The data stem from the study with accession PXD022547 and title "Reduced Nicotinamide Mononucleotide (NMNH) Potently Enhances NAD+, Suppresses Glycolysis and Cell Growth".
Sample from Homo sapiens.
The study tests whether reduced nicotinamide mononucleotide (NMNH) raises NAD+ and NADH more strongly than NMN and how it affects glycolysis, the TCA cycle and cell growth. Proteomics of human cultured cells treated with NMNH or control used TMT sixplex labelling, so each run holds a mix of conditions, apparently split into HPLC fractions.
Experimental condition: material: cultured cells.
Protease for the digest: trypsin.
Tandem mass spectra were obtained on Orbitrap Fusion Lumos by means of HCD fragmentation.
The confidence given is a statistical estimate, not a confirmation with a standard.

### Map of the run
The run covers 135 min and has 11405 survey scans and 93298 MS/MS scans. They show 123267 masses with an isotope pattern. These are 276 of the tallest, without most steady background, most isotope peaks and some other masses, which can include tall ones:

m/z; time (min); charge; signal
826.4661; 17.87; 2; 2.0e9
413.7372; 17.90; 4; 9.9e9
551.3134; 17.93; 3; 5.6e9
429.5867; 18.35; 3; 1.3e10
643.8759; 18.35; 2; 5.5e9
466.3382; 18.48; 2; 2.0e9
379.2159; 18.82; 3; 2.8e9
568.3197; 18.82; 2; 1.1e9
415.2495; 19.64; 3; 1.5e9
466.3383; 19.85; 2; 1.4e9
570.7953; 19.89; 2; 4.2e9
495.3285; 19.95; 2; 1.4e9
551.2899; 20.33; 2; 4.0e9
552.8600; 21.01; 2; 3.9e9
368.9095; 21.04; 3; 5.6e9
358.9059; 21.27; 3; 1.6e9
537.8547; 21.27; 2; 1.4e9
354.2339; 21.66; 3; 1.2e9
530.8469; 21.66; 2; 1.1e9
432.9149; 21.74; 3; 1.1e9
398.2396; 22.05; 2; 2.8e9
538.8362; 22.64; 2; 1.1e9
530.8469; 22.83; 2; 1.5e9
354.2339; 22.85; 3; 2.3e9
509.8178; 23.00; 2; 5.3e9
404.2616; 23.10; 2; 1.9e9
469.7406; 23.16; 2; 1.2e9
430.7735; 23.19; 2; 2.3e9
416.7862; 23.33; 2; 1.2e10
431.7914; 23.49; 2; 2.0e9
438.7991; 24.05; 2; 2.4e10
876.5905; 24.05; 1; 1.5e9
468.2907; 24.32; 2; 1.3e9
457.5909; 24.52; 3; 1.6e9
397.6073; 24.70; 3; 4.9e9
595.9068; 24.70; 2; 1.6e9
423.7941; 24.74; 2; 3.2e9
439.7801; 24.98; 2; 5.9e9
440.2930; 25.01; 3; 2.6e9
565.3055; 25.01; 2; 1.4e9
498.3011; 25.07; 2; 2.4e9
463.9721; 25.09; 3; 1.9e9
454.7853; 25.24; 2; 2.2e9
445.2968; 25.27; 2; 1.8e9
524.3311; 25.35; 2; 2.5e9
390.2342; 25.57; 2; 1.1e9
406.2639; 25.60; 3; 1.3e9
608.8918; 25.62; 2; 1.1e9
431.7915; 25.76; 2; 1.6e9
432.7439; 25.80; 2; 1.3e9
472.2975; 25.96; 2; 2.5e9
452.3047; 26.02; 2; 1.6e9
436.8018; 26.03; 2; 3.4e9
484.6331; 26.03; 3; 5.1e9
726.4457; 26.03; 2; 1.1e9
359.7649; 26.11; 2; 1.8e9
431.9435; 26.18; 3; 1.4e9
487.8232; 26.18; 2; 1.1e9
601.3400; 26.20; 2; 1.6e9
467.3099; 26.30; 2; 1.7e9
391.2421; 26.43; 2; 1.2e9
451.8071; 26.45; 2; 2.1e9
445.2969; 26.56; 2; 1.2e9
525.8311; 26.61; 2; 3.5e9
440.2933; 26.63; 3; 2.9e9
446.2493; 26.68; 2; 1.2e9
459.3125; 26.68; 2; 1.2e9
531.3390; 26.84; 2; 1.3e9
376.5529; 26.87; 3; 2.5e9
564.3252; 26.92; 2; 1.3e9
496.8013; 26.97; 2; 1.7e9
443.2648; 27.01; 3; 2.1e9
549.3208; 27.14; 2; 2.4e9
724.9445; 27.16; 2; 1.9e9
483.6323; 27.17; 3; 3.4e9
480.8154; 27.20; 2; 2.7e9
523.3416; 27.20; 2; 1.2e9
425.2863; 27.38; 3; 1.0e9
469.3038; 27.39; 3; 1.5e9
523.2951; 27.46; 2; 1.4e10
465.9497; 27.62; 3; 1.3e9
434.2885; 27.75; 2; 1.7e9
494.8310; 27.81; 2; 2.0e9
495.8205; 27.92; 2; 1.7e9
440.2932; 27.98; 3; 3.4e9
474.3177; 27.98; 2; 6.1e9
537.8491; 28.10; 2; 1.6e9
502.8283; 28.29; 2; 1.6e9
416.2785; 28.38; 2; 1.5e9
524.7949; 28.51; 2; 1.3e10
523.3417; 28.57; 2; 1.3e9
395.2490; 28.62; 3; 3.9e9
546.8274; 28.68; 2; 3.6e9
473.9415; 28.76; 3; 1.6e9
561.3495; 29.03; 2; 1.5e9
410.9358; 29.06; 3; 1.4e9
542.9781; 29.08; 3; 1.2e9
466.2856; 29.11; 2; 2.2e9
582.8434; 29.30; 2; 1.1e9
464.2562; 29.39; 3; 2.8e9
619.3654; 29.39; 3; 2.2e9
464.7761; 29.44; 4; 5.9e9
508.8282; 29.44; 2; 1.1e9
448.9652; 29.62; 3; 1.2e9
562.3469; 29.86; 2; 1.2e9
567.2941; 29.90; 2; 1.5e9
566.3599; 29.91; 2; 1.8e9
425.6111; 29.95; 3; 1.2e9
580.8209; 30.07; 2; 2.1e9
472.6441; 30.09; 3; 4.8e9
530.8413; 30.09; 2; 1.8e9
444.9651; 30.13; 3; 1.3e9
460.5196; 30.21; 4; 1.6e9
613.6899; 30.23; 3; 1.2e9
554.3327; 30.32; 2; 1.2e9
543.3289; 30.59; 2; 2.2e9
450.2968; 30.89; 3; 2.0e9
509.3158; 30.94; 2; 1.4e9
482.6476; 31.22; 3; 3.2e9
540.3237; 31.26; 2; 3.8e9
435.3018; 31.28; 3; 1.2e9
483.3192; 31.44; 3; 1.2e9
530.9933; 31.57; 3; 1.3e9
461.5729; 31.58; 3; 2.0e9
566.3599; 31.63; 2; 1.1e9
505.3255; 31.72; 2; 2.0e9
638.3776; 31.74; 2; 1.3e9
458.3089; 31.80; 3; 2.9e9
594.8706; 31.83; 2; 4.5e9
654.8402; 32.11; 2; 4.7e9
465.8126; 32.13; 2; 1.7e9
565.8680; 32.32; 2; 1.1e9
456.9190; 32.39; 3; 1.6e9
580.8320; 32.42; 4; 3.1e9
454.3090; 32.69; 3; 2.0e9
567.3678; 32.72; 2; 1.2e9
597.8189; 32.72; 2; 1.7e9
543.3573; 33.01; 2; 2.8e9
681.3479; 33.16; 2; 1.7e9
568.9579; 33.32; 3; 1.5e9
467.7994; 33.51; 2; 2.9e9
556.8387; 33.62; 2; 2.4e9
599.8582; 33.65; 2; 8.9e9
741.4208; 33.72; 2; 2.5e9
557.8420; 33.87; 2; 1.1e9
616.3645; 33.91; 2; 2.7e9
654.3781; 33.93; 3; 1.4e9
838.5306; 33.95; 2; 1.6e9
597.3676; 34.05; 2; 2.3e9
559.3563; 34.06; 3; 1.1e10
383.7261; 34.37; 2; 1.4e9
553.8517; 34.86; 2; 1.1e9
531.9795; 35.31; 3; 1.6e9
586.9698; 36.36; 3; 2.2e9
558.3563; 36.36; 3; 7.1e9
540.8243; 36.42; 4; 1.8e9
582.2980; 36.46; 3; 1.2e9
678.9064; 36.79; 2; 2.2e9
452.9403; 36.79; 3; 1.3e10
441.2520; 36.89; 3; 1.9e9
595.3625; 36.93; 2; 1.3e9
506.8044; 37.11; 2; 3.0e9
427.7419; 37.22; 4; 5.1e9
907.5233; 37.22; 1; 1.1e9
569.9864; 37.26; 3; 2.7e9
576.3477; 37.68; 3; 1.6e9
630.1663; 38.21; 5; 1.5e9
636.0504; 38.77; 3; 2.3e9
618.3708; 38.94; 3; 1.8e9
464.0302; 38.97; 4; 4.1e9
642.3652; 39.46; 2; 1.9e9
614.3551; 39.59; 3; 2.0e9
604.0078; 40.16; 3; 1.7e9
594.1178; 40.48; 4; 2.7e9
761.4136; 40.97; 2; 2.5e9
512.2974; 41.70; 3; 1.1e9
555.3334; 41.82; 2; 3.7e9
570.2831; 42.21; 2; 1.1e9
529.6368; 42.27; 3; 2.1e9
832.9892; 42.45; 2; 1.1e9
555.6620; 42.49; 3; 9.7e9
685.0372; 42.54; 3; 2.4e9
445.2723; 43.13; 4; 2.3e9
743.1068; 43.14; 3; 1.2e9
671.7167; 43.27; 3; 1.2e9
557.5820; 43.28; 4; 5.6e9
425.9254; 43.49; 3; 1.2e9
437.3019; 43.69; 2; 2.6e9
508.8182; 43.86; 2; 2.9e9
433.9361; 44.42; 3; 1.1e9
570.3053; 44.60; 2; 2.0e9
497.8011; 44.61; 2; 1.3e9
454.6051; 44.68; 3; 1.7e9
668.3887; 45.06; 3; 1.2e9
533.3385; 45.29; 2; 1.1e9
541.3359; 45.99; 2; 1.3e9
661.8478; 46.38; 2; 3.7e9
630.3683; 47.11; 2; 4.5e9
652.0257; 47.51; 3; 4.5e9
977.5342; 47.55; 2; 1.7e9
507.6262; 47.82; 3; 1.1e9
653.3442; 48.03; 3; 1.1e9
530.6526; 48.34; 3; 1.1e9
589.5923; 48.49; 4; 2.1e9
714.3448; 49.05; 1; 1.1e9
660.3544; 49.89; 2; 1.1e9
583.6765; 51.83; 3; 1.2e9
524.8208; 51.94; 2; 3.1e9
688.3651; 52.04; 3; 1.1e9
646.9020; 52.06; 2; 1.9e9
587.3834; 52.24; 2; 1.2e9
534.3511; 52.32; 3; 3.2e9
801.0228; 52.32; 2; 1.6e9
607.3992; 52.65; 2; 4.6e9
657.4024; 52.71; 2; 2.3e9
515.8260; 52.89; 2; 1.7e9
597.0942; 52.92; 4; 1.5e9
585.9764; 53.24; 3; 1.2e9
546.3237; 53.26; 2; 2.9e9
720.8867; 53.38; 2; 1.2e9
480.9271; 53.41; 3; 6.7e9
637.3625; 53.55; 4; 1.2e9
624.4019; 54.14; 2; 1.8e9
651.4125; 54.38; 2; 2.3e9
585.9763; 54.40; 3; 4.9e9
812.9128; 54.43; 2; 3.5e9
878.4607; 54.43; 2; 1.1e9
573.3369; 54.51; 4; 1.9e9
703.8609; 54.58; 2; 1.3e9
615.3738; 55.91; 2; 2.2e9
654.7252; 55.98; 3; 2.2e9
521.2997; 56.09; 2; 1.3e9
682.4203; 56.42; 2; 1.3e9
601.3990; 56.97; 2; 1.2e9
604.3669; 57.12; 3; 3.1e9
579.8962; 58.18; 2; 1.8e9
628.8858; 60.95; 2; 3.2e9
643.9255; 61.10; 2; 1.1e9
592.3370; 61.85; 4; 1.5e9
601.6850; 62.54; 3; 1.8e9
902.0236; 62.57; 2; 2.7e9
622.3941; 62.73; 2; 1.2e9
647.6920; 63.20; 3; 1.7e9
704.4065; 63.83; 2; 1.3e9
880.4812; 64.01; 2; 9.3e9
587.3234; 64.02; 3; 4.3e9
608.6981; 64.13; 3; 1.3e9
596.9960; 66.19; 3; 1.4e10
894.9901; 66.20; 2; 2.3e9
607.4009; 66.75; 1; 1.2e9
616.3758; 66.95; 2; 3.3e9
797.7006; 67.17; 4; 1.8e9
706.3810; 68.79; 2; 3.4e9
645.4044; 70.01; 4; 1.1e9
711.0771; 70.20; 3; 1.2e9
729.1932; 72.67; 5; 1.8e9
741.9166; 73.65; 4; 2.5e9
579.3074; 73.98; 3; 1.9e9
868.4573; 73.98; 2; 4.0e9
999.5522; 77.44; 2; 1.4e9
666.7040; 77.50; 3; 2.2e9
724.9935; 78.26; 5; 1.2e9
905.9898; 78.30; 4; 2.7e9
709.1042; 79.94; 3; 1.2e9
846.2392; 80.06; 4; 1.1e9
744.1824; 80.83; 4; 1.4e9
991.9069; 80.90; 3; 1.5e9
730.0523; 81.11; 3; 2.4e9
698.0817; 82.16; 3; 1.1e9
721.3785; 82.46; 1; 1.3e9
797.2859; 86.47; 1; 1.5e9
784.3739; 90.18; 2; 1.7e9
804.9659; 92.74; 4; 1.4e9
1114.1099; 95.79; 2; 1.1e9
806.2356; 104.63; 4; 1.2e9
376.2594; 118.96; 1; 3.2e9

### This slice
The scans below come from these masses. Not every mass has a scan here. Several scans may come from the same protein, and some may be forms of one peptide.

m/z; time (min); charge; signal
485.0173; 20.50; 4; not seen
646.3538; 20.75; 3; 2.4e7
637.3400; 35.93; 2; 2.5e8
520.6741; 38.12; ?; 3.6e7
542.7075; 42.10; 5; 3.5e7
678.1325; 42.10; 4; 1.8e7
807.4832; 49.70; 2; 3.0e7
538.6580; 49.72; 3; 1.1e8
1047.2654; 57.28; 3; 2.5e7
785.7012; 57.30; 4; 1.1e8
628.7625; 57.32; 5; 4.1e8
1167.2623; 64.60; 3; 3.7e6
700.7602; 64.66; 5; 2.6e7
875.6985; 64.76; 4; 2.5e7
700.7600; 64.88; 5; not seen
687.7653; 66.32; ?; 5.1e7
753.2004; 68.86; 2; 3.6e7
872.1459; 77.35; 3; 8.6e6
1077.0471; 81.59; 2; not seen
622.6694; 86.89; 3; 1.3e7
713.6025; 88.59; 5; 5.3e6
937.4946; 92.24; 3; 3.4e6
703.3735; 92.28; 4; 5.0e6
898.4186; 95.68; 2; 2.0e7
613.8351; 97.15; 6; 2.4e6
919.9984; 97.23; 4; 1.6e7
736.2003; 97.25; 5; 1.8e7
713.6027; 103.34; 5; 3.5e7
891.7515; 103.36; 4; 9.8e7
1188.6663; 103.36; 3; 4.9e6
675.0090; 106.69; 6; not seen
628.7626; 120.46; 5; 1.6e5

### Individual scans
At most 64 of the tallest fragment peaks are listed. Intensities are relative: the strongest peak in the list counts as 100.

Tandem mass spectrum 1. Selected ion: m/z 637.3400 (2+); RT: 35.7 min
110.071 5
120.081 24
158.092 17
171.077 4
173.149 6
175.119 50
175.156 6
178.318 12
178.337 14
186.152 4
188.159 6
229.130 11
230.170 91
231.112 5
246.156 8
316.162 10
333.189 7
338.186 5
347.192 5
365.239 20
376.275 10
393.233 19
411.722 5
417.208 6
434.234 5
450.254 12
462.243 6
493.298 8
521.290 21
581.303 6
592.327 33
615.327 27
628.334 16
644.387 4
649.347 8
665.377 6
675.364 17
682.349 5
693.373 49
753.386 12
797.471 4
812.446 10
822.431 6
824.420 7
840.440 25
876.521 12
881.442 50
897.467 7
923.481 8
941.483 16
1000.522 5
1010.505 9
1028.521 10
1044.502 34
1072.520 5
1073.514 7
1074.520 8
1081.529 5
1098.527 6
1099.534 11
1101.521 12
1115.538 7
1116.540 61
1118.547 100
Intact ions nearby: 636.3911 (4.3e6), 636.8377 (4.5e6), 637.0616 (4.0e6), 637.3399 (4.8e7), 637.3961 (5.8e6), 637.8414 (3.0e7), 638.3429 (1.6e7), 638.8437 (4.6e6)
Peptide: (tmt)-YGAATFTSAR
How sure: 99%
Peak labels: imm F (120.081); y(1)-17 (158.092); y(1) (175.119); y(2)-17 (229.130); intact tag (230.170); y(2) (246.156); y(3)-17 (316.162); y(3) (333.189); a(1) (365.239); b(1) (393.233); y(4)-17 (417.208); y(4) (434.234); b(2) (450.254); a(3) (493.298); b(3) (521.290); y(5) (581.303); b(4) (592.327); prec-18^2 (628.334); a(5) (665.377); b(5)-18 (675.364); y(6) (682.349); b(5) (693.373); y(7) (753.386); a(6) (812.446); b(6)-18 (822.431); y(8) (824.420); b(6) (840.440); y(9) (881.442); b(7)-18 (923.481); b(7) (941.483); a(8) (1000.522); b(8)-18 (1010.505); b(8) (1028.521)

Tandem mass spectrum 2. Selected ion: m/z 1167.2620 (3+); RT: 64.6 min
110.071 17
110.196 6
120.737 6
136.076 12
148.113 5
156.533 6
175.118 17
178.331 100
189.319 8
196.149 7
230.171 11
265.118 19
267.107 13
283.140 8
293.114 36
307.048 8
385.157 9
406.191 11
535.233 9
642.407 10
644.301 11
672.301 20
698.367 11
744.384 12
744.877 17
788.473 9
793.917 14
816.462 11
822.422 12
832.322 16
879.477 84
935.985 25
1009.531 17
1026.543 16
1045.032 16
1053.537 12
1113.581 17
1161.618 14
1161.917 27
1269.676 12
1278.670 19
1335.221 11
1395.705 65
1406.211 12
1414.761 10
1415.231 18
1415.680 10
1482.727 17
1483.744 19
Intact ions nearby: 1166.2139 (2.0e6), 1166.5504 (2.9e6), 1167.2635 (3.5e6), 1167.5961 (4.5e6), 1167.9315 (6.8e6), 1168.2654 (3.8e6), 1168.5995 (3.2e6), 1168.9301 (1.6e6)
Peptide: YEIEHC(cam)LANK(tmt)VGLNFSPGQSFPASQAHLR
How sure: 99%
Peak labels: imm H (110.071); imm Y (136.076); y(1) (175.118); intact tag (230.171); a(2) (265.118); internal-EH (267.107); internal-PGQ (283.140); b(2) (293.114); b(3) (406.191); b(4) (535.233); a(5) (644.301); b(5) (672.301); y(13)^2 (698.367); b(10)^2 (744.384); b(11)^2 (793.917); b(12)^2 (822.422); b(6) (832.322); y(8) (879.477); b(14)^2 (935.985); b(15)^2 (1009.531); y(9) (1026.543); y(10) (1113.581); y(22)-17^2 (1269.676); y(13) (1395.705); y(24)-17^2 (1406.211); y(24)^2 (1414.761); y(14) (1482.727)

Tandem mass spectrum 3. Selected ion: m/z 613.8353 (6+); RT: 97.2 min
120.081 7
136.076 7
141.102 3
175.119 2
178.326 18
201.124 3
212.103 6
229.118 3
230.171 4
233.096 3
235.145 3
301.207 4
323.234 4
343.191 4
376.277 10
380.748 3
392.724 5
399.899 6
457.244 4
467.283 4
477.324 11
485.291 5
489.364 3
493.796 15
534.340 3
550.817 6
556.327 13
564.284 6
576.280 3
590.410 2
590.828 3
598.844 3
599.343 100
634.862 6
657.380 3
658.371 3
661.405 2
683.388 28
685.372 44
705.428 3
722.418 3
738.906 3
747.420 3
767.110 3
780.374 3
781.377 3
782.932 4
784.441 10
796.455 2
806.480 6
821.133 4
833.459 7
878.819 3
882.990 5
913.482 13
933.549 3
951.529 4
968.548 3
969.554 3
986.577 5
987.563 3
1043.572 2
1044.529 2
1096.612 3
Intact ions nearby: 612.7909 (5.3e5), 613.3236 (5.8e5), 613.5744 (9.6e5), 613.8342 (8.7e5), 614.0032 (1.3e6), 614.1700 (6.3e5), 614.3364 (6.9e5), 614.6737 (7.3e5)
Peptide: (tmt)-APSAEVEMTAYVILAHVTAQPAPNPEDLK(tmt)R isolated at M+1
How sure: 99%
Peak labels: imm Y (136.076); y(1) (175.119); internal-VT (201.124); internal-PN (212.103); internal-EV (229.118); intact tag (230.171); internal-MT (233.096); b(1) (301.207); y(3)^2 (323.234); y(4)^2 (380.748); y(8)^3 (399.899); b(3)-18 (467.283); b(3) (485.291); y(6)^2 (493.796); y(7)^2 (550.817); b(4) (556.327); y(8)-17^2 (590.828); y(8)^2 (599.343); y(9)^2 (634.862); a(5) (657.380); y(16)^3 (658.371); y(10)^2 (683.388); b(5) (685.372); y(11)-17^2 (738.906); y(11)^2 (747.420); y(12)^2 (782.932); b(6) (784.441); y(20)^3 (821.133); y(13)^2 (833.459); y(14)^2 (882.990); b(7) (913.482); y(15)^2 (951.529); y(6)-17 (969.554); y(6) (986.577); y(17)^2 (1043.572); b(8) (1044.529)

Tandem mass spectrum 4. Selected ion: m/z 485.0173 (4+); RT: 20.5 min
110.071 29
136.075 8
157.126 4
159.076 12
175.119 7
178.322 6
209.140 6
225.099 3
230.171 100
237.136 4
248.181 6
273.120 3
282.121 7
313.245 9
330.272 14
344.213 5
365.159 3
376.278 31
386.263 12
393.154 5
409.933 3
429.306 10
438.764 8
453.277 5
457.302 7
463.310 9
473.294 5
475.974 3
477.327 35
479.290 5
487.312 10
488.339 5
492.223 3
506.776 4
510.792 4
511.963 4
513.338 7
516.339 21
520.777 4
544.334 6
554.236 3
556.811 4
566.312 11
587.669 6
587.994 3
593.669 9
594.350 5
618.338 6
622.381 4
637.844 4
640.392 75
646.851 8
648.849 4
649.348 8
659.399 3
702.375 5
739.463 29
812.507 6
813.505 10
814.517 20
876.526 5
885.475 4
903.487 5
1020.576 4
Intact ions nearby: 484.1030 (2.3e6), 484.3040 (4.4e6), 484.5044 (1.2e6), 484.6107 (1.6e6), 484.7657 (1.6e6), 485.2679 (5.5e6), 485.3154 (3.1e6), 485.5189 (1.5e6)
Peptide: SAK(tmt)EGSQGSHVYTK(tmt)
How sure: 99%
Peak labels: imm H (110.071); imm Y (136.075); b(2) (159.076); internal-HV-28 (209.140); internal-SH (225.099); intact tag (230.171); internal-HV (237.136); internal-GSQ (273.120); internal-GSH (282.121); y(1) (376.278); internal-AK(tmt) (429.306); y(5)^2 (438.764); y(2) (477.327); internal-K(tmt)E (487.312); a(3) (488.339); y(7)^2 (510.792); b(3) (516.339); internal-K(tmt)EG (544.334); y(8)-17^2 (566.312); y(12)^3 (593.669); y(9)^2 (618.338); y(3)-18 (622.381); y(10)-18^2 (637.844); y(3) (640.392); y(10)^2 (646.851); b(11)^2 (649.348); y(4) (739.463); y(5) (876.526); y(7) (1020.576)

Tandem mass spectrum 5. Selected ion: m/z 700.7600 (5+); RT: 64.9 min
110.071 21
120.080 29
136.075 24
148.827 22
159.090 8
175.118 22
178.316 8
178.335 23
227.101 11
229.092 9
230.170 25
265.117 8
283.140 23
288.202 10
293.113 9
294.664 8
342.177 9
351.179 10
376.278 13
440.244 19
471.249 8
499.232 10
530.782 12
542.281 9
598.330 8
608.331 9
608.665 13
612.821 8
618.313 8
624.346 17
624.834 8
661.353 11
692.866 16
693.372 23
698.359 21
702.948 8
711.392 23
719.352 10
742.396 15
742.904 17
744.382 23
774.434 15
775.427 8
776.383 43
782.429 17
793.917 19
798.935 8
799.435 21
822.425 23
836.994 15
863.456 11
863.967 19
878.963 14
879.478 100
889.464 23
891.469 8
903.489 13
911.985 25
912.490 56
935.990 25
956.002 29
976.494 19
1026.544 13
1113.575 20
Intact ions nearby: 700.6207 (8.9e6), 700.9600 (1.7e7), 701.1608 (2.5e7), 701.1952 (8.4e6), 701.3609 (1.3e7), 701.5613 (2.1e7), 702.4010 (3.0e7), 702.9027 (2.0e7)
The same neutral mass as scan 2, in a different charge state and at about the same time. Shared peaks include that scan's b(11)^2, b(12)^2, b(14)^2, y(1), y(8), y(9), y(10) and y(13)^2.
Peptide: YEIEHC(cam)LANK(tmt)VGLNFSPGQSFPASQAHLR
How sure: 99%
Peak labels: imm H (110.071); imm F (120.080); imm Y (136.075); y(1) (175.118); intact tag (230.170); a(2) (265.117); internal-PGQ (283.140); y(2) (288.202); b(2) (293.113); y(8)^2 (440.244); y(11)-17^2 (612.821); y(5) (624.346); y(6)-18 (693.372); y(13)^2 (698.359); y(6) (711.392); b(10)^2 (744.382); y(7) (782.429); b(11)^2 (793.917); b(12)^2 (822.425); b(13)^2 (878.963); y(8) (879.478); b(14)^2 (935.990); y(9) (1026.544); y(10) (1113.575)

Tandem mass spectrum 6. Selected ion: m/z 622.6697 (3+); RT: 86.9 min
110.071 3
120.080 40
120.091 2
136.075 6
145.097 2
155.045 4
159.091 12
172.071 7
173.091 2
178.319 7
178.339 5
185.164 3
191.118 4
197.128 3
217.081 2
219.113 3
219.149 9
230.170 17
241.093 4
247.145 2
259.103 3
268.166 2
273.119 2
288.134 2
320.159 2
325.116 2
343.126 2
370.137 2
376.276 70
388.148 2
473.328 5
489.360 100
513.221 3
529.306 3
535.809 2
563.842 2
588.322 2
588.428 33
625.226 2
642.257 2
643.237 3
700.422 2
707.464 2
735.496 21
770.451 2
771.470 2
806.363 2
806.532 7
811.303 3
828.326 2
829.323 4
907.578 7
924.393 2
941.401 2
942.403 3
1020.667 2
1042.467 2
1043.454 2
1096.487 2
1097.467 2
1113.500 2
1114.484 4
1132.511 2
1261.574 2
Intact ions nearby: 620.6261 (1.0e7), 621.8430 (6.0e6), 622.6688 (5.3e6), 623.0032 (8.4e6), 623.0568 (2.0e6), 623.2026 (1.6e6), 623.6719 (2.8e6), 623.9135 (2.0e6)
Peptide: GNSEGNTWLTAFVLK(tmt)
How sure: 99%
Peak labels: imm F (120.080); internal-TA-28 (145.097); b(2)-17 (155.045); imm W (159.091); b(2) (172.071); internal-TA (173.091); internal-AF-28 (191.118); internal-SE (217.081); internal-AF (219.113); internal-FV-28 (219.149); intact tag (230.170); b(3)-18 (241.093); internal-FV (247.145); b(3) (259.103); internal-GNT (273.119); internal-TW (288.134); internal-TAF (320.159); b(4)-18 (370.137); y(1) (376.276); b(4) (388.148); y(2) (489.360); y(3) (588.428); b(7)-17 (643.237); y(4) (735.496); y(5) (806.532); b(8)-18 (828.326); y(6) (907.578); b(9)-18 (941.401); b(9)-17 (942.403); y(7) (1020.667); b(10)-18 (1042.467); b(11)-18 (1113.500); b(11)-17 (1114.484)

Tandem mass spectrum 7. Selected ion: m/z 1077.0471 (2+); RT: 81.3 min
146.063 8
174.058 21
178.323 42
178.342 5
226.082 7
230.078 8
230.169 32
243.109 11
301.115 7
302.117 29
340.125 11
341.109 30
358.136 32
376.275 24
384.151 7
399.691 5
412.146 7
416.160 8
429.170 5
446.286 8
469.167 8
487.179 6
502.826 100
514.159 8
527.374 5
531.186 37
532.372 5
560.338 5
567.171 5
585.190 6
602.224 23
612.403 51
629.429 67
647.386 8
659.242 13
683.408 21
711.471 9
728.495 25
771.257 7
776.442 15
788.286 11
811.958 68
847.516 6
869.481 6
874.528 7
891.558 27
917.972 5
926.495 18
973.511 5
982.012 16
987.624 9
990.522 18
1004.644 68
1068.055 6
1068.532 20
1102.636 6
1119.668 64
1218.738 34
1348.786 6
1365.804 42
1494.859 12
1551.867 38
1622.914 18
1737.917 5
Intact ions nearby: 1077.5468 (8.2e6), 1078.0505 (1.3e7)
Peptide: (ac)-MQNDAGEFVDLYVPRK(tmt)
How sure: 99%
Peak labels: a(1) (146.063); b(1) (174.058); internal-ND (230.078); intact tag (230.169); internal-QN (243.109); internal-NDA (301.115); b(2) (302.117); internal-QND (358.136); y(1) (376.275); b(3) (416.160); internal-QNDA (429.170); b(4)-17 (514.159); b(4) (531.186); y(2) (532.372); b(5)-17 (585.190); b(5) (602.224); y(3)-17 (612.403); y(3) (629.429); b(6) (659.242); y(9)^2 (683.408); y(4)-17 (711.471); y(4) (728.495); b(7)-17 (771.257); y(11)^2 (776.442); b(7) (788.286); y(12)^2 (811.958); y(13)^2 (869.481); y(5)-17 (874.528); y(5) (891.558); y(14)-17^2 (917.972); y(14)^2 (926.495); y(15)-17^2 (982.012); y(6)-17 (987.624); y(15)^2 (990.522); y(6) (1004.644); prec-18^2 (1068.055); prec-17^2 (1068.532); y(7)-17 (1102.636); y(7) (1119.668); y(8) (1218.738); y(9)-17 (1348.786); y(9) (1365.804); y(10) (1494.859); y(11) (1551.867); y(12) (1622.914); y(13) (1737.917)

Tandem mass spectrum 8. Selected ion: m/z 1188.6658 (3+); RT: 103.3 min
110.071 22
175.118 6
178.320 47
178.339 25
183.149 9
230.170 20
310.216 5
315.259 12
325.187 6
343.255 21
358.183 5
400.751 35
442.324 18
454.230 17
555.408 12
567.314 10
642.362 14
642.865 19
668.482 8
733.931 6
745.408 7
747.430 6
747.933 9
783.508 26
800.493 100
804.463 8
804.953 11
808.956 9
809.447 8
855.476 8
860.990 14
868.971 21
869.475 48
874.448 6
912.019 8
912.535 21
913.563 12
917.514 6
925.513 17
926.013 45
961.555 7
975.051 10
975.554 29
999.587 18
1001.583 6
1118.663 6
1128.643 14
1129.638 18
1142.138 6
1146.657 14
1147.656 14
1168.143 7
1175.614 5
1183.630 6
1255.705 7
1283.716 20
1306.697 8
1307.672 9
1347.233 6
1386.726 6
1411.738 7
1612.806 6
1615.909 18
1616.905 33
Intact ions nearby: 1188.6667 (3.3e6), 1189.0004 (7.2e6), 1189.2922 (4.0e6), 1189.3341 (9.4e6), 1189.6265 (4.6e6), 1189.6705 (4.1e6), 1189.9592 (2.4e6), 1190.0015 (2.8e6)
Peptide: (tmt)-IVLLDESFHPLNELVPLVYVEDPK(tmt)GNR
How sure: 99%
Peak labels: imm H (110.071); y(1) (175.118); intact tag (230.170); a(1) (315.259); internal-PLN (325.187); b(1) (343.255); y(5)^2 (400.751); b(2) (442.324); internal-PLNE (454.230); b(3) (555.408); internal-PLNEL (567.314); b(9)^2 (642.362); b(9)^2+i (642.865); b(4) (668.482); b(11)^2 (747.430); b(11)^2+i (747.933); b(5) (783.508); y(5) (800.493); b(12)^2 (804.463); b(13)^2 (868.971); b(14)^2 (925.513); b(15)^2 (975.051); b(7) (999.587); a(8) (1118.663); b(8)-18 (1128.643); b(18)^2 (1129.638); b(8) (1146.657); b(8)+i (1147.656); b(9) (1283.716); y(9) (1306.697); y(12) (1615.909); y(12)+i (1616.905)

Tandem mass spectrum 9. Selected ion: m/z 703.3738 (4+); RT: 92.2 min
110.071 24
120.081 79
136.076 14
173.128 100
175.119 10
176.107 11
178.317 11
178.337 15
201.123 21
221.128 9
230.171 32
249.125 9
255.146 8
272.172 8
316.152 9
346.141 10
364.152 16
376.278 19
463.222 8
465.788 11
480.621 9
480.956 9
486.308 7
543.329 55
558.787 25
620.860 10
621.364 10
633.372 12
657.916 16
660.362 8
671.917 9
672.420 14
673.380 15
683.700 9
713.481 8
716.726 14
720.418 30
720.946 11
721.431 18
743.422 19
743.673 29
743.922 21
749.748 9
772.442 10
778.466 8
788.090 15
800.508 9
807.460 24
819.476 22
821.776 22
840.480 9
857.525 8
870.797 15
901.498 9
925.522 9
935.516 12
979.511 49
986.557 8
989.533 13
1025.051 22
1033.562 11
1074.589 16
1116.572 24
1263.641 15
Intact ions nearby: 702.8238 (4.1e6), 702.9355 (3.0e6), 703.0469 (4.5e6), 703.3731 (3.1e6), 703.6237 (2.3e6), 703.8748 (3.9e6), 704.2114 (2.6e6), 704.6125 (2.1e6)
Peptide: SLFTDVVAEK(tmt)DLFHC(cam)VSFTLPR
How sure: 99%
Peak labels: imm H (110.071); imm F (120.081); a(2) (173.128); y(1) (175.119); b(2) (201.123); internal-FT-28 (221.128); intact tag (230.171); internal-FT (249.125); y(2)-17 (255.146); y(2) (272.172); internal-TDV (316.152); internal-FTD-18 (346.141); internal-FTD (364.152); internal-FTDV (463.222); y(4) (486.308); y(9)^2 (558.787); y(5) (633.372); internal-AEK(tmt)D (673.380); y(15)^3 (683.700); y(16)^3 (716.726); y(6) (720.418); y(17)^3 (749.748); y(18)^3 (788.090); y(7) (819.476); y(19)^3 (821.776); y(20)^3 (870.797); y(8) (979.511); y(14)^2 (989.533); y(15)^2 (1025.051); y(16)^2 (1074.589); y(9) (1116.572); y(10) (1263.641)

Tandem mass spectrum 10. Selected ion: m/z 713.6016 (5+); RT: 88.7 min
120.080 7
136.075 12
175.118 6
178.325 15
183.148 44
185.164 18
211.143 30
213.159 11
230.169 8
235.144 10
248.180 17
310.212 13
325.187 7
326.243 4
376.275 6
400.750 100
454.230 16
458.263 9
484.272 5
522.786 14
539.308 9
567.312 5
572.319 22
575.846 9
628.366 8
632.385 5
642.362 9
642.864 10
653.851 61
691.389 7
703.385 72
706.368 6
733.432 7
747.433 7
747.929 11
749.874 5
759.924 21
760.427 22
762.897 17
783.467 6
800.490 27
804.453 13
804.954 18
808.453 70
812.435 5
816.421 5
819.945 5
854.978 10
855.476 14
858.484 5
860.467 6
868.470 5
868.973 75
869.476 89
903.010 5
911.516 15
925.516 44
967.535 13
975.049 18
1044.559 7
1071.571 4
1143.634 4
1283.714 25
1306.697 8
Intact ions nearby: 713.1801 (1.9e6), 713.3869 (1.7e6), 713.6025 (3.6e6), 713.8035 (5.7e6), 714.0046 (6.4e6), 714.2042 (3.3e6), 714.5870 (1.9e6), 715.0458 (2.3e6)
The same neutral mass as scan 8, at another charge, but 15 min earlier. The peaks in common include that scan's b(12)^2, b(13)^2, b(14)^2, b(15)^2, y(1), y(5), y(5)^2 and y(9).
Peptide: (tmt)-IVLLDESFHPLNELVPLVYVEDPK(tmt)GNR
How sure: 99%
Peak labels: imm F (120.080); imm Y (136.075); y(1) (175.118); internal-PL-28 (183.148); internal-VL-28 (185.164); internal-PL (211.143); internal-VL (213.159); intact tag (230.169); internal-LVP (310.212); internal-PLN (325.187); internal-VLL (326.243); y(5)^2 (400.750); internal-PLNE (454.230); y(6)^2 (458.263); y(7)^2 (522.786); y(12)^3 (539.308); internal-PLNEL (567.312); y(8)^2 (572.319); b(9)^2 (642.362); b(9)^2+i (642.864); y(9)^2 (653.851); y(10)^2 (703.385); b(11)^2 (747.433); b(11)^2+i (747.929); y(11)^2 (759.924); y(11)^2+i (760.427); y(5)-17 (783.467); y(5) (800.490); b(12)^2 (804.453); b(12)^2+i (804.954); y(12)^2 (808.453); b(13)-17^2 (860.467); b(13)^2 (868.973); b(13)^2+i (869.476); b(14)^2 (925.516); b(15)^2 (975.049); y(7) (1044.559); y(8) (1143.634); b(9) (1283.714); y(9) (1306.697)

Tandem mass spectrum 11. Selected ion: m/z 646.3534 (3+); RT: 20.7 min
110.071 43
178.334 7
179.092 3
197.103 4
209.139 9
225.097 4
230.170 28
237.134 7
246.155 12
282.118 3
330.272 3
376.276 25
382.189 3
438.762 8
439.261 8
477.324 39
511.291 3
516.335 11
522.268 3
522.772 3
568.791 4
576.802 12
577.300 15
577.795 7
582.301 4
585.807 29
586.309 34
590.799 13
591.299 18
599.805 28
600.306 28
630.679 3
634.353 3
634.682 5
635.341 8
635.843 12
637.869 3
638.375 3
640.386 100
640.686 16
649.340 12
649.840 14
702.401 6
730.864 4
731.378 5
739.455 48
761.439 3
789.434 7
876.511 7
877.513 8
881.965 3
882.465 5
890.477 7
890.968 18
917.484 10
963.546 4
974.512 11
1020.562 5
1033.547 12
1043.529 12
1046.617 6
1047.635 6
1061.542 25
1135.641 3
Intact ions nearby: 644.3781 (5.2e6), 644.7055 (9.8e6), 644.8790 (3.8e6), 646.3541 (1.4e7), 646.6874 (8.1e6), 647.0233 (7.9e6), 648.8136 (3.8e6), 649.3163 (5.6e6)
Same neutral mass as scan 4, at another charge and at about the same time. Shared peaks include scan 4's b(11)^2, y(1), y(2), y(3), y(4), y(5), y(5)^2 and y(7).
Peptide: SAK(tmt)EGSQGSHVYTK(tmt)
How sure: 99%
Peak labels: imm H (110.071); internal-SH-28 (197.103); internal-HV-28 (209.139); internal-SH (225.097); intact tag (230.170); internal-HV (237.134); internal-GSH (282.118); y(1) (376.276); y(5)^2 (438.762); y(5)^2+i (439.261); y(2) (477.324); b(3) (516.335); b(9)-18^2 (522.268); b(9)-18^2+i (522.772); b(10)-18^2 (590.799); b(10)-18^2+i (591.299); b(10)^2 (599.805); b(10)^2+i (600.306); y(3) (640.386); b(11)^2 (649.340); b(11)^2+i (649.840); b(5) (702.401); b(12)^2 (730.864); y(4) (739.455); a(6) (761.439); b(6) (789.434); y(5) (876.511); b(7) (917.484); y(6) (963.546); b(8) (974.512); y(7) (1020.562); a(9) (1033.547); b(9)-18 (1043.529); b(9) (1061.542)

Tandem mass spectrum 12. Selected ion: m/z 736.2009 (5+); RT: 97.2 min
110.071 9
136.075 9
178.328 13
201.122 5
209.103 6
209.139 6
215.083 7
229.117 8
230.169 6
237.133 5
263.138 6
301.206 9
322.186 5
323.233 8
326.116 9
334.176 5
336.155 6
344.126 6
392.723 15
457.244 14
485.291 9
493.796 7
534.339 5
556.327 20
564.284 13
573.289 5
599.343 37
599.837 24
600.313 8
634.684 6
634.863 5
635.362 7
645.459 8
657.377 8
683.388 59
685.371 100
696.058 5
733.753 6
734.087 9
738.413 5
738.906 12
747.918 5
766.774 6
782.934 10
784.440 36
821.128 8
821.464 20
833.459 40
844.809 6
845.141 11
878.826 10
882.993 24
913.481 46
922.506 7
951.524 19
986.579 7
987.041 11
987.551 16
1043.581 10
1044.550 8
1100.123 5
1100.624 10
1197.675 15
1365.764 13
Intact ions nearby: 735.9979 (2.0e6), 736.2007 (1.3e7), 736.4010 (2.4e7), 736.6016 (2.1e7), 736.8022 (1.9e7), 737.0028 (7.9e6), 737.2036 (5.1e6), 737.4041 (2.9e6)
Peptide: (tmt)-APSAEVEMTAYVILAHVTAQPAPNPEDLK(tmt)R
How sure: 99%
Peak labels: imm H (110.071); imm Y (136.075); internal-VT (201.122); internal-AH (209.103); internal-HV-28 (209.139); internal-EV (229.117); intact tag (230.169); internal-HV (237.133); internal-YV (263.138); b(1) (301.206); internal-LAH (322.186); y(3)^2 (323.233); internal-AYV (334.176); internal-TAY (336.155); b(3) (485.291); y(6)^2 (493.796); b(4) (556.327); y(8)^2 (599.343); y(15)^3 (634.684); y(9)^2 (634.863); y(9)^2+i (635.362); y(3) (645.459); a(5) (657.377); y(10)^2 (683.388); b(5) (685.371); y(17)^3 (696.058); y(18)^3 (733.753); y(18)^3+i (734.087); y(11)-18^2 (738.413); y(11)-17^2 (738.906); y(19)^3 (766.774); y(12)^2 (782.934); b(6) (784.440); y(20)^3 (821.128); y(20)^3+i (821.464); y(13)^2 (833.459); y(21)^3 (844.809); y(21)^3+i (845.141); y(14)^2 (882.993); b(7) (913.481); y(15)^2 (951.524); y(6) (986.579); y(16)^2 (987.041); y(16)^2+i (987.551); y(17)^2 (1043.581); y(18)^2 (1100.123); y(7) (1100.624); y(8) (1197.675); y(10) (1365.764)

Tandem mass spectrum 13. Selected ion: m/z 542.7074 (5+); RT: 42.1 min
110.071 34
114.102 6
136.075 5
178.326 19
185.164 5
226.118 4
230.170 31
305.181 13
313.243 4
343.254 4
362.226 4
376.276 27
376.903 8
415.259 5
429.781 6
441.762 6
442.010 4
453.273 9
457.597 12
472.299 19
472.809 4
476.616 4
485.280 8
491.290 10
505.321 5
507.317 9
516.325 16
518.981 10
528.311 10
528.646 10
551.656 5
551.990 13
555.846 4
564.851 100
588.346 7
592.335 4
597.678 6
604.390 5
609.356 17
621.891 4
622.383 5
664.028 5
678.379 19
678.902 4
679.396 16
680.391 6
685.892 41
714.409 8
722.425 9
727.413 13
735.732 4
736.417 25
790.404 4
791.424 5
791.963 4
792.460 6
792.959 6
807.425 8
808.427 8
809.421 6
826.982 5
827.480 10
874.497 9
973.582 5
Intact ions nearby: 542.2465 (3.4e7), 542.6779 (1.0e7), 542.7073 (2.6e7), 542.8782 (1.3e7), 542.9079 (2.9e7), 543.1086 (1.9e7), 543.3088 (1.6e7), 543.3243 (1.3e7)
Peptide: (tmt)-IEHLYK(tmt)NPQAHIEGNMK(tmt)
How sure: 99%
Peak labels: imm H (110.071); imm Y (136.075); intact tag (230.170); b(3)^2 (305.181); b(1) (343.254); y(1) (376.276); b(2) (472.299); y(2) (507.317); b(10)^3 (551.656); b(3) (609.356); y(4) (678.379); b(7)^2 (678.902); y(5)-17 (790.404); y(5) (807.425); y(5)+i (808.427); b(10)^2 (826.982)

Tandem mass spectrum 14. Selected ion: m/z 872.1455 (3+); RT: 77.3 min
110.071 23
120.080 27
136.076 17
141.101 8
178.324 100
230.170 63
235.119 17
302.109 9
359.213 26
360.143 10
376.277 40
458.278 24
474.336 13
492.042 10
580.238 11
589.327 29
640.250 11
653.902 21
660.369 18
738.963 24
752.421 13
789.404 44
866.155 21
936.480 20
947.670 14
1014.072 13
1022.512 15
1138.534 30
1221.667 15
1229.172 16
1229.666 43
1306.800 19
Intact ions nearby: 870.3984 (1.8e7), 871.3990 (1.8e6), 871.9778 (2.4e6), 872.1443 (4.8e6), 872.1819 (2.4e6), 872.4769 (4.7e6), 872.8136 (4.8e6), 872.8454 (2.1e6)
Peptide: (tmt)-EVMAEFSDAVTEETLK(tmt)K(tmt)
How sure: 99%
Peak labels: imm F (120.080); intact tag (230.170); b(1) (359.213); internal-TEE (360.143); y(1) (376.277); b(2) (458.278); y(4)^2 (474.336); b(3) (589.327); y(7)^2 (653.902); b(4) (660.369); y(9)^2 (738.963); b(5) (789.404); prec-18^3 (866.155); b(6) (936.480); y(4) (947.670); b(8) (1138.534); y(7) (1306.800)

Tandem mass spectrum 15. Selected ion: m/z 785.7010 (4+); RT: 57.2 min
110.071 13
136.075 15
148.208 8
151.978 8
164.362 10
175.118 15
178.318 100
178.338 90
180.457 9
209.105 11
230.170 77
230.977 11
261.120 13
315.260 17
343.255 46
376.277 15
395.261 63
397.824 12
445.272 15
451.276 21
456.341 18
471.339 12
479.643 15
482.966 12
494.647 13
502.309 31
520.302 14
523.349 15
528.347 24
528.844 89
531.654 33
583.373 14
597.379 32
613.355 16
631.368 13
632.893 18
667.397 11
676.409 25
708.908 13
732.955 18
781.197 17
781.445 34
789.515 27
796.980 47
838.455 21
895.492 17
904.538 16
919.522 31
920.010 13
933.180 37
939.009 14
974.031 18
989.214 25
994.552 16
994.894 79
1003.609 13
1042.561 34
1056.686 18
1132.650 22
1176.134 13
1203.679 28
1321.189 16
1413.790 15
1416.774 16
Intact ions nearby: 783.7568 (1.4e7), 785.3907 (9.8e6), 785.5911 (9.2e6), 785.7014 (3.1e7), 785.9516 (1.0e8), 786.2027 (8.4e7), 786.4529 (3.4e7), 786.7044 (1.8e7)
Peptide: (tmt)-IIGAK(tmt)DHASIQMNVAEVDK(tmt)VTGR
How sure: 99%
Peak labels: imm H (110.071); y(1) (175.118); internal-HA (209.105); intact tag (230.170); a(1) (315.260); b(1) (343.255); y(5)^2 (395.261); b(9)^3 (451.276); b(2) (456.341); b(5)^2 (471.339); y(7)^2 (502.309); b(6)^2 (528.844); b(11)^3 (531.654); b(7)^2 (597.379); b(13)^3 (613.355); b(8)^2 (632.893); b(9)-18^2 (667.397); b(9)^2 (676.409); y(11)^2 (708.908); b(10)^2 (732.955); prec-18^4 (781.197); prec-17^4 (781.445); y(5) (789.515); b(11)^2 (796.980); y(13)^2 (838.455); y(21)^3 (895.492); y(6) (904.538); b(13)^2 (919.522); y(22)^3 (933.180); y(16)^2 (974.031); b(22)^3 (989.214); y(7) (1003.609); y(17)^2 (1042.561); b(6) (1056.686); y(8) (1132.650); b(18)^2 (1176.134); y(9) (1203.679)

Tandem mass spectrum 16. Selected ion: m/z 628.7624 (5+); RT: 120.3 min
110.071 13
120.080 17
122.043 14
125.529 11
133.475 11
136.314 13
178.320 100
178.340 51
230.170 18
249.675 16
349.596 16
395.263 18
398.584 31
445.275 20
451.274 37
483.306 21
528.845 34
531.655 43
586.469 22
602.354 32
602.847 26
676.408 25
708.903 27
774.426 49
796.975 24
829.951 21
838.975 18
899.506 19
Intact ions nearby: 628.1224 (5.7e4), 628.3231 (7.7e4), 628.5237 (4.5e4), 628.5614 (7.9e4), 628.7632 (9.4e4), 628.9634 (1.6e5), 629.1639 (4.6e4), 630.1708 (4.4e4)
Same neutral mass as scan 15, in a different charge state, but 63 min later. Recurring here: that scan's b(6)^2, b(9)^2, b(9)^3, b(11)^2, b(11)^3, y(5)^2 and y(11)^2.
Peptide: (tmt)-IIGAK(tmt)DHASIQMNVAEVDK(tmt)VTGR
How sure: 90%
Peak labels: imm H (110.071); intact tag (230.170); y(5)^2 (395.263); b(7)^3 (398.584); b(9)^3 (451.274); b(6)^2 (528.845); b(11)^3 (531.655); y(9)^2 (602.354); b(9)^2 (676.408); y(11)^2 (708.903); y(12)^2 (774.426); b(11)^2 (796.975); y(13)-17^2 (829.951)

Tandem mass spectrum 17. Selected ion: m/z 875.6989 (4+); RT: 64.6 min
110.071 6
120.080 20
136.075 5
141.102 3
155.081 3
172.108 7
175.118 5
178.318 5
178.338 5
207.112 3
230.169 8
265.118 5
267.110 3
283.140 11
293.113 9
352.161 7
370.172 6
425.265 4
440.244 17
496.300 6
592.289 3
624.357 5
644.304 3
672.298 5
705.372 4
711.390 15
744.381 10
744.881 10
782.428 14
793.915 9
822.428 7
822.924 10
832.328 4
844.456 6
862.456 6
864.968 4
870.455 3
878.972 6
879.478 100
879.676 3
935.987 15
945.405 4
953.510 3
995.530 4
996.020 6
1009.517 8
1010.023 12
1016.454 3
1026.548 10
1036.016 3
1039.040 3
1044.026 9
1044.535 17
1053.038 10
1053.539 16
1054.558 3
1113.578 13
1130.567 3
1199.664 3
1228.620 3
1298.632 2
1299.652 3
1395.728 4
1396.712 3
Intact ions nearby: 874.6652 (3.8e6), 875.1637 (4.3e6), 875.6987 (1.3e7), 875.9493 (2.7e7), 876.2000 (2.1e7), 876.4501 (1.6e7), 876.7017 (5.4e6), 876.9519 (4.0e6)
Same neutral mass as scan 2, at another charge and at about the same time. Recurring here: that scan's b(12)^2, b(14)^2, b(15)^2, y(1), y(8), y(9), y(10) and y(13).
Peptide: YEIEHC(cam)LANK(tmt)VGLNFSPGQSFPASQAHLR
How sure: 99%
Peak labels: imm H (110.071); imm F (120.080); imm Y (136.075); internal-PG (155.081); y(1) (175.118); intact tag (230.169); a(2) (265.118); internal-EH (267.110); internal-PGQ (283.140); b(2) (293.113); internal-SPGQ (370.172); y(3) (425.265); y(8)^2 (440.244); y(4) (496.300); y(5) (624.357); a(5) (644.304); b(5) (672.298); y(6) (711.390); b(10)^2 (744.381); b(10)^2+i (744.881); y(7) (782.428); b(11)^2 (793.915); b(12)^2 (822.428); b(12)^2+i (822.924); b(6) (832.328); y(8)-17 (862.456); b(13)-17^2 (870.455); b(13)^2 (878.972); y(8) (879.478); b(14)^2 (935.987); b(7) (945.405); b(15)^2 (1009.517); b(15)^2+i (1010.023); b(8) (1016.454); y(9) (1026.548); b(16)-18^2 (1044.026); b(16)-17^2 (1044.535); b(16)^2 (1053.038); b(16)^2+i (1053.539); y(10) (1113.578); b(20)-18^2 (1228.620); y(13) (1395.728)

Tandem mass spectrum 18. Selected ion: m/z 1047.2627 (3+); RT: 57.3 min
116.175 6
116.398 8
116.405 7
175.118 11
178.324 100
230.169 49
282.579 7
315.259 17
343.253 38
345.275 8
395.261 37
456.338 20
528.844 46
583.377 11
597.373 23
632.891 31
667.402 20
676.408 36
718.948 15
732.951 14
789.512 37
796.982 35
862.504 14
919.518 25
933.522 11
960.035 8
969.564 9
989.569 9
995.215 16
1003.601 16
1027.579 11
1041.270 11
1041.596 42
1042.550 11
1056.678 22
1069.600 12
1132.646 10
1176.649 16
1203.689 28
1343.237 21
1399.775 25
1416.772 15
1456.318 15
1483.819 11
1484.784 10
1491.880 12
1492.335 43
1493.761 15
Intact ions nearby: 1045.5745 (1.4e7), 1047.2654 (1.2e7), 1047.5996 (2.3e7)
Same neutral mass as scan 15, in a different charge state and at about the same time. The peaks in common include scan 15's b(13)^2, y(1), y(5), y(5)^2, y(7), y(8), y(9) and y(17)^2.
Peptide: (tmt)-IIGAK(tmt)DHASIQMNVAEVDK(tmt)VTGR
How sure: 99%
Peak labels: y(1) (175.118); intact tag (230.169); a(1) (315.259); b(1) (343.253); y(5)^2 (395.261); b(2) (456.338); b(6)^2 (528.844); b(7)^2 (597.373); b(8)^2 (632.891); b(9)-18^2 (667.402); b(9)^2 (676.408); b(10)^2 (732.951); y(5) (789.512); b(11)^2 (796.982); b(12)^2 (862.504); b(13)^2 (919.518); y(7) (1003.601); prec-18^3 (1041.270); prec-17^3 (1041.596); y(17)^2 (1042.550); b(6) (1056.678); y(8) (1132.646); y(9) (1203.689); y(11)-17 (1399.775)

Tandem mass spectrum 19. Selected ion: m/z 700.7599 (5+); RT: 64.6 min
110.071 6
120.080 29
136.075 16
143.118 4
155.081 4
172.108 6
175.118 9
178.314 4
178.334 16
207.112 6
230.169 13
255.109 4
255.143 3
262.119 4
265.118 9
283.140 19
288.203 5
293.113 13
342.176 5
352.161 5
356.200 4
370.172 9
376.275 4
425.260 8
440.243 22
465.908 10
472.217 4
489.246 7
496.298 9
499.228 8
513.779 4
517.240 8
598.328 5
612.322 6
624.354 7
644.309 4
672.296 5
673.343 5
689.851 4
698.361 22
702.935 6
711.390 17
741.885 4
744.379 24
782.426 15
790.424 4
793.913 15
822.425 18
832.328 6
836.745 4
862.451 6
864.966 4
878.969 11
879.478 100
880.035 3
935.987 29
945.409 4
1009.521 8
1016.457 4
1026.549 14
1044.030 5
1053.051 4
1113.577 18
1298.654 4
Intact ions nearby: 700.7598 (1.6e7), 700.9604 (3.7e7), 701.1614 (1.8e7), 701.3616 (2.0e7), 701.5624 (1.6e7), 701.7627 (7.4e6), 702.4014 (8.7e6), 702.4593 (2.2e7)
Same precursor as scan 5 and at about the same time. Recurring here: scan 5's y(5), y(6), y(7), y(8), y(8)^2, y(9), y(10) and y(13)^2.
Peptide: YEIEHC(cam)LANK(tmt)VGLNFSPGQSFPASQAHLR
How sure: 99%
Peak labels: imm H (110.071); imm F (120.080); imm Y (136.075); internal-PG (155.081); y(1) (175.118); intact tag (230.169); internal-NF (262.119); a(2) (265.118); internal-PGQ (283.140); y(2) (288.203); b(2) (293.113); y(6)^2 (356.200); internal-SPGQ (370.172); y(3) (425.260); y(8)^2 (440.243); y(13)^3 (465.908); y(4) (496.298); y(9)^2 (513.779); internal-PGQSF (517.240); y(11)-18^2 (612.322); y(5) (624.354); b(5) (672.296); b(15)^3 (673.343); y(13)-17^2 (689.851); y(13)^2 (698.361); y(6) (711.390); y(14)^2 (741.885); b(10)^2 (744.379); y(7) (782.426); b(11)^2 (793.913); b(12)^2 (822.425); b(6) (832.328); y(8)-17 (862.451); b(13)^2 (878.969); y(8) (879.478); b(14)^2 (935.987); b(7) (945.409); b(15)^2 (1009.521); b(8) (1016.457); y(9) (1026.549); b(16)-18^2 (1044.030); b(16)^2 (1053.051); y(10) (1113.577); y(12) (1298.654)

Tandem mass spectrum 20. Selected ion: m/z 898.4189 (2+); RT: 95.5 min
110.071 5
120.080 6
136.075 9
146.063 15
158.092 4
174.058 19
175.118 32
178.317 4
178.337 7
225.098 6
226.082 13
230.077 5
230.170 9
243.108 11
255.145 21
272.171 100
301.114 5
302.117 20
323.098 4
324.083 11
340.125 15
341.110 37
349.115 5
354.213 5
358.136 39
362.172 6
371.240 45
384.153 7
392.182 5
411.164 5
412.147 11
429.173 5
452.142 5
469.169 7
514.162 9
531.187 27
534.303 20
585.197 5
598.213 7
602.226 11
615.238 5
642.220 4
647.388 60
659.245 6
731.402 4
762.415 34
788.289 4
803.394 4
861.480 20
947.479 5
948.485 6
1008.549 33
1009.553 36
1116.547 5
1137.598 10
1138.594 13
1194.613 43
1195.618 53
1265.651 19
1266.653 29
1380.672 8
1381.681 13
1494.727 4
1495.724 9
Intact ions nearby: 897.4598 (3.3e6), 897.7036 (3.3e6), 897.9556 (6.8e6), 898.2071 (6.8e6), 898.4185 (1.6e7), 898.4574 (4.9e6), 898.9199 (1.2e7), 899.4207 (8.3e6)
Relative to scan 7, this peptide measures about 357.26 Da lighter. Shared peaks include that scan's b(1), b(2), b(4), b(5), b(6) and b(7). Shifted by that mass: scan 7's y(2) to 175.118 (y(1) here), y(3) to 272.171 (y(2) here), y(4) to 371.240 (y(3) here), y(5) to 534.303 (y(4) here), y(6) to 647.388 (y(5) here).
Peptide: (ac)-MQNDAGEFVDLYVPR
How sure: 99%
Peak labels: imm F (120.080); imm Y (136.075); a(1) (146.063); y(1)-17 (158.092); b(1) (174.058); y(1) (175.118); internal-ND (230.077); internal-QN (243.108); y(2)-17 (255.145); y(2) (272.171); internal-NDA (301.114); b(2) (302.117); y(3)-17 (354.213); internal-QND (358.136); internal-FVD (362.172); y(3) (371.240); internal-DLY (392.182); internal-QNDA (429.173); b(4)-17 (514.162); b(4) (531.187); y(4) (534.303); b(5)-17 (585.197); b(5) (602.226); b(6)-17 (642.220); y(5) (647.388); b(6) (659.245); y(6) (762.415); b(7) (788.289); y(7) (861.480); y(8) (1008.549); y(8)+i (1009.553); y(9) (1137.598); y(9)+i (1138.594); y(10) (1194.613); y(10)+i (1195.618); y(11) (1265.651); y(11)+i (1266.653); y(12) (1380.672); y(12)+i (1381.681); y(13) (1494.727)

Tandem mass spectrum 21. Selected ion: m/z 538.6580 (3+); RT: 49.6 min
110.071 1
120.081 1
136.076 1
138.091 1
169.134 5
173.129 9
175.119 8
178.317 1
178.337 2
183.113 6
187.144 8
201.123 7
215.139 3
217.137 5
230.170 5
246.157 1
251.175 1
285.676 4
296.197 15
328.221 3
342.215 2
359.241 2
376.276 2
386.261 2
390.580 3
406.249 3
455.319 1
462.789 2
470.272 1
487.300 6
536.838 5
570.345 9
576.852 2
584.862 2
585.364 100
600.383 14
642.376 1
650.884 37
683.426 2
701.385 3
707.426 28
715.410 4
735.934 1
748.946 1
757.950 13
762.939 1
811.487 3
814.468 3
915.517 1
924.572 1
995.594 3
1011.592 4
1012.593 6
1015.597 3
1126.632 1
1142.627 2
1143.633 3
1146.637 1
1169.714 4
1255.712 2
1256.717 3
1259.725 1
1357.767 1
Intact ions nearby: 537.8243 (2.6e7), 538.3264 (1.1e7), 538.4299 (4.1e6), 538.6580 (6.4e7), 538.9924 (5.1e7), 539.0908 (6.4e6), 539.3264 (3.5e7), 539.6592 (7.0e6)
Peptide: VTIMPK(tmt)DIQLAR
How sure: 99%
Peak labels: a(2) (173.129); y(1) (175.119); b(2)-18 (183.113); internal-TI-28 (187.144); b(2) (201.123); internal-TI (215.139); intact tag (230.170); y(2) (246.157); b(3)-18 (296.197); y(3)-17 (342.215); y(3) (359.241); internal-PK(tmt) (455.319); y(4)-17 (470.272); y(4) (487.300); y(7)^2 (536.838); internal-PK(tmt)D (570.345); y(8)-17^2 (576.852); y(8)^2 (585.364); y(5) (600.383); y(9)-17^2 (642.376); y(9)^2 (650.884); internal-PK(tmt)DI (683.426); internal-MPK(tmt)D (701.385); y(10)^2 (707.426); y(6) (715.410); y(11)-18^2 (748.946); y(11)^2 (757.950); internal-PK(tmt)DIQ (811.487); internal-PK(tmt)DIQL (924.572); y(8) (1169.714)

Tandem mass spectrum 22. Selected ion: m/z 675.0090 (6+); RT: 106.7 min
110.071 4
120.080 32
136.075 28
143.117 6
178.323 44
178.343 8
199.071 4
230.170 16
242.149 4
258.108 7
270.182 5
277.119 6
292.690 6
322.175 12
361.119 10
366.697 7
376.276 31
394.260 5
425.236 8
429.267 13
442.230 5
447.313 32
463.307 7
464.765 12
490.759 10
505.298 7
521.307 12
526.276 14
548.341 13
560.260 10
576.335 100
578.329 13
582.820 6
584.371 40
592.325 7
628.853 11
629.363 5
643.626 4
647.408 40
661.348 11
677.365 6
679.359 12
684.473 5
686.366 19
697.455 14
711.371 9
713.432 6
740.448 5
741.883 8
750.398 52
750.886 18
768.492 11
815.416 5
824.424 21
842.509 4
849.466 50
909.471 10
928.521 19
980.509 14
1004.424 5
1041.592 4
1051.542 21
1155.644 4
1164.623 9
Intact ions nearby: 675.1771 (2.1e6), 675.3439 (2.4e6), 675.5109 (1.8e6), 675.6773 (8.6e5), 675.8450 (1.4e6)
Peptide: (tmt)-FQSSAVMALQEAC(cam)EAYLVGLFEDTNLC(cam)AIHAK(tmt)
How sure: 99%
Peak labels: imm H (110.071); imm F (120.080); imm Y (136.075); intact tag (230.170); internal-LQ (242.149); internal-QE (258.108); internal-LVG (270.182); internal-FE (277.119); y(3)^2 (292.690); internal-EAC(cam) (361.119); y(1) (376.276); internal-ALQE (442.230); y(2) (447.313); y(6)^2 (464.765); b(2) (505.298); y(7)^2 (521.307); y(8)^2 (578.329); y(3) (584.371); b(3) (592.325); y(9)^2 (628.853); b(4)-18 (661.348); y(16)^3 (677.365); b(4) (679.359); y(10)^2 (686.366); y(4) (697.455); y(11)-18^2 (741.883); b(5) (750.398); y(11)^2 (750.886); y(5) (768.492); y(12)-18^2 (815.416); y(12)^2 (824.424); b(6) (849.466); y(14)^2 (909.471); y(6) (928.521); b(7) (980.509); b(8) (1051.542); y(8) (1155.644); b(9) (1164.623)

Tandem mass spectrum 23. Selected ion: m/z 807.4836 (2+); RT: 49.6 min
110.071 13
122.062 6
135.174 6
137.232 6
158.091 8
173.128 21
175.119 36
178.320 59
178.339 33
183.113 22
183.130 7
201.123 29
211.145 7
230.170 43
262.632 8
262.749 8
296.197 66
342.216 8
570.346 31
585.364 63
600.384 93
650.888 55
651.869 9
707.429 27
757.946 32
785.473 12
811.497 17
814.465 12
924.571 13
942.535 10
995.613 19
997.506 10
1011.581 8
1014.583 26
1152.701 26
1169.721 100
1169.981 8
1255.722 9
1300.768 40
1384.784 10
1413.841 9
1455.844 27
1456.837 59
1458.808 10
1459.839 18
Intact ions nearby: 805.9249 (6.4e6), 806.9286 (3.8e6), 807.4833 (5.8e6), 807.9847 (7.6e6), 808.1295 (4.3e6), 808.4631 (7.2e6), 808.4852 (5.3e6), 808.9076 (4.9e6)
The same neutral mass as scan 21, in a different charge state and at about the same time. Recurring here: scan 21's b(2), y(1), y(5), y(8), y(8)^2, y(9)^2, y(10)^2 and y(11)^2.
Peptide: VTIMPK(tmt)DIQLAR
How sure: 99%
Peak labels: y(1)-17 (158.091); a(2) (173.128); y(1) (175.119); b(2)-18 (183.113); b(2) (201.123); intact tag (230.170); b(3)-18 (296.197); y(3)-17 (342.216); internal-PK(tmt)D (570.346); y(8)^2 (585.364); y(5) (600.384); y(9)^2 (650.888); y(10)^2 (707.429); y(11)^2 (757.946); internal-PK(tmt)DIQL (924.571); b(7) (1014.583); y(8)-17 (1152.701); y(8) (1169.721); b(9) (1255.722); y(9) (1300.768); y(10) (1413.841)

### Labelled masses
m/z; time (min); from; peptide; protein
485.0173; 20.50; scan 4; SAK(tmt)EGSQGSHVYTK(tmt); A2M of Bos taurus, a contaminant
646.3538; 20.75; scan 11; SAK(tmt)EGSQGSHVYTK(tmt); A2M of Bos taurus, a contaminant
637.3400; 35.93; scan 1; (tmt)-YGAATFTSAR; A2M of Bos taurus, a contaminant
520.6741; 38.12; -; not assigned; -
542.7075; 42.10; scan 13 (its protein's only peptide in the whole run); (tmt)-IEHLYK(tmt)NPQAHIEGNMK(tmt); GMDS (rests on one peptide)
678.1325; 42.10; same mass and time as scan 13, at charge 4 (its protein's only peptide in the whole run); (tmt)-IEHLYK(tmt)NPQAHIEGNMK(tmt); GMDS (rests on one peptide)
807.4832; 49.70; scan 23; VTIMPK(tmt)DIQLAR; H3C1 (or a close relative)
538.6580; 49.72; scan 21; VTIMPK(tmt)DIQLAR; H3C1 (or a close relative)
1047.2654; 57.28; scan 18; (tmt)-IIGAK(tmt)DHASIQMNVAEVDK(tmt)VTGR; RPS21
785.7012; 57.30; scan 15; (tmt)-IIGAK(tmt)DHASIQMNVAEVDK(tmt)VTGR; RPS21
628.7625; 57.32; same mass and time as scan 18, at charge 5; (tmt)-IIGAK(tmt)DHASIQMNVAEVDK(tmt)VTGR; RPS21
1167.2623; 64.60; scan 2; YEIEHC(cam)LANK(tmt)VGLNFSPGQSFPASQAHLR; A2M of Bos taurus, a contaminant
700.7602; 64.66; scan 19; YEIEHC(cam)LANK(tmt)VGLNFSPGQSFPASQAHLR; A2M of Bos taurus, a contaminant
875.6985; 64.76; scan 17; YEIEHC(cam)LANK(tmt)VGLNFSPGQSFPASQAHLR; A2M of Bos taurus, a contaminant
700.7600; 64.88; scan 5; YEIEHC(cam)LANK(tmt)VGLNFSPGQSFPASQAHLR; A2M of Bos taurus, a contaminant
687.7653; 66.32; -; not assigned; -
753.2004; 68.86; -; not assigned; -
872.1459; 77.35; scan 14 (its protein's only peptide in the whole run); (tmt)-EVMAEFSDAVTEETLK(tmt)K(tmt); OGFOD1 (rests on one peptide)
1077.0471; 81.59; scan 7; (ac)-MQNDAGEFVDLYVPRK(tmt); RPS21
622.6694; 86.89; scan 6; GNSEGNTWLTAFVLK(tmt); A2M of Bos taurus, a contaminant
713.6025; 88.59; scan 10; (tmt)-IVLLDESFHPLNELVPLVYVEDPK(tmt)GNR; A2M of Bos taurus, a contaminant
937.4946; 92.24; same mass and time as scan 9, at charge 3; SLFTDVVAEK(tmt)DLFHC(cam)VSFTLPR; A2M of Bos taurus, a contaminant
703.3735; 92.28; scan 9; SLFTDVVAEK(tmt)DLFHC(cam)VSFTLPR; A2M of Bos taurus, a contaminant
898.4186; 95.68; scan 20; (ac)-MQNDAGEFVDLYVPR; RPS21
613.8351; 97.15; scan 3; (tmt)-APSAEVEMTAYVILAHVTAQPAPNPEDLK(tmt)R isolated at M+1; A2M of Bos taurus, a contaminant
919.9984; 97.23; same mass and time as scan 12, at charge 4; (tmt)-APSAEVEMTAYVILAHVTAQPAPNPEDLK(tmt)R; A2M of Bos taurus, a contaminant
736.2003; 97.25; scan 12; (tmt)-APSAEVEMTAYVILAHVTAQPAPNPEDLK(tmt)R; A2M of Bos taurus, a contaminant
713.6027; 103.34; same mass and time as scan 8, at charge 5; (tmt)-IVLLDESFHPLNELVPLVYVEDPK(tmt)GNR; A2M of Bos taurus, a contaminant
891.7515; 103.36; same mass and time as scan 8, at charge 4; (tmt)-IVLLDESFHPLNELVPLVYVEDPK(tmt)GNR; A2M of Bos taurus, a contaminant
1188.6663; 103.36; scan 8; (tmt)-IVLLDESFHPLNELVPLVYVEDPK(tmt)GNR; A2M of Bos taurus, a contaminant
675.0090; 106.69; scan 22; (tmt)-FQSSAVMALQEAC(cam)EAYLVGLFEDTNLC(cam)AIHAK(tmt); H3C1
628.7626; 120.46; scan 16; (tmt)-IIGAK(tmt)DHASIQMNVAEVDK(tmt)VTGR; RPS21

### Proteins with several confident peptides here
- Scans 1, 2, 3, 4, 5, 6, 8, 9, 10, 11, 12, 17 and 19: 7 peptides of Alpha-2-macroglobulin (A2M, Q7SIH1, Bos taurus), a common contaminant. These scans cover residues 72-93, 148-174, 558-586, 1070-1084, 1171-1184, 1238-1267 and 1301-1310 of its 1510 residues.
- Scans 7, 15, 16, 18 and 20: 3 peptides of Small ribosomal subunit protein eS21 (RPS21, P63220). These scans cover residues 1-16 and 23-45 of its 83 residues.
- Scans 21, 22 and 23: 2 peptides of Histone H3.1 (H3C1, P68431). These scans cover residues 85-116 and 118-129 of its 136 residues. 1 of the peptides could also come from a close relative.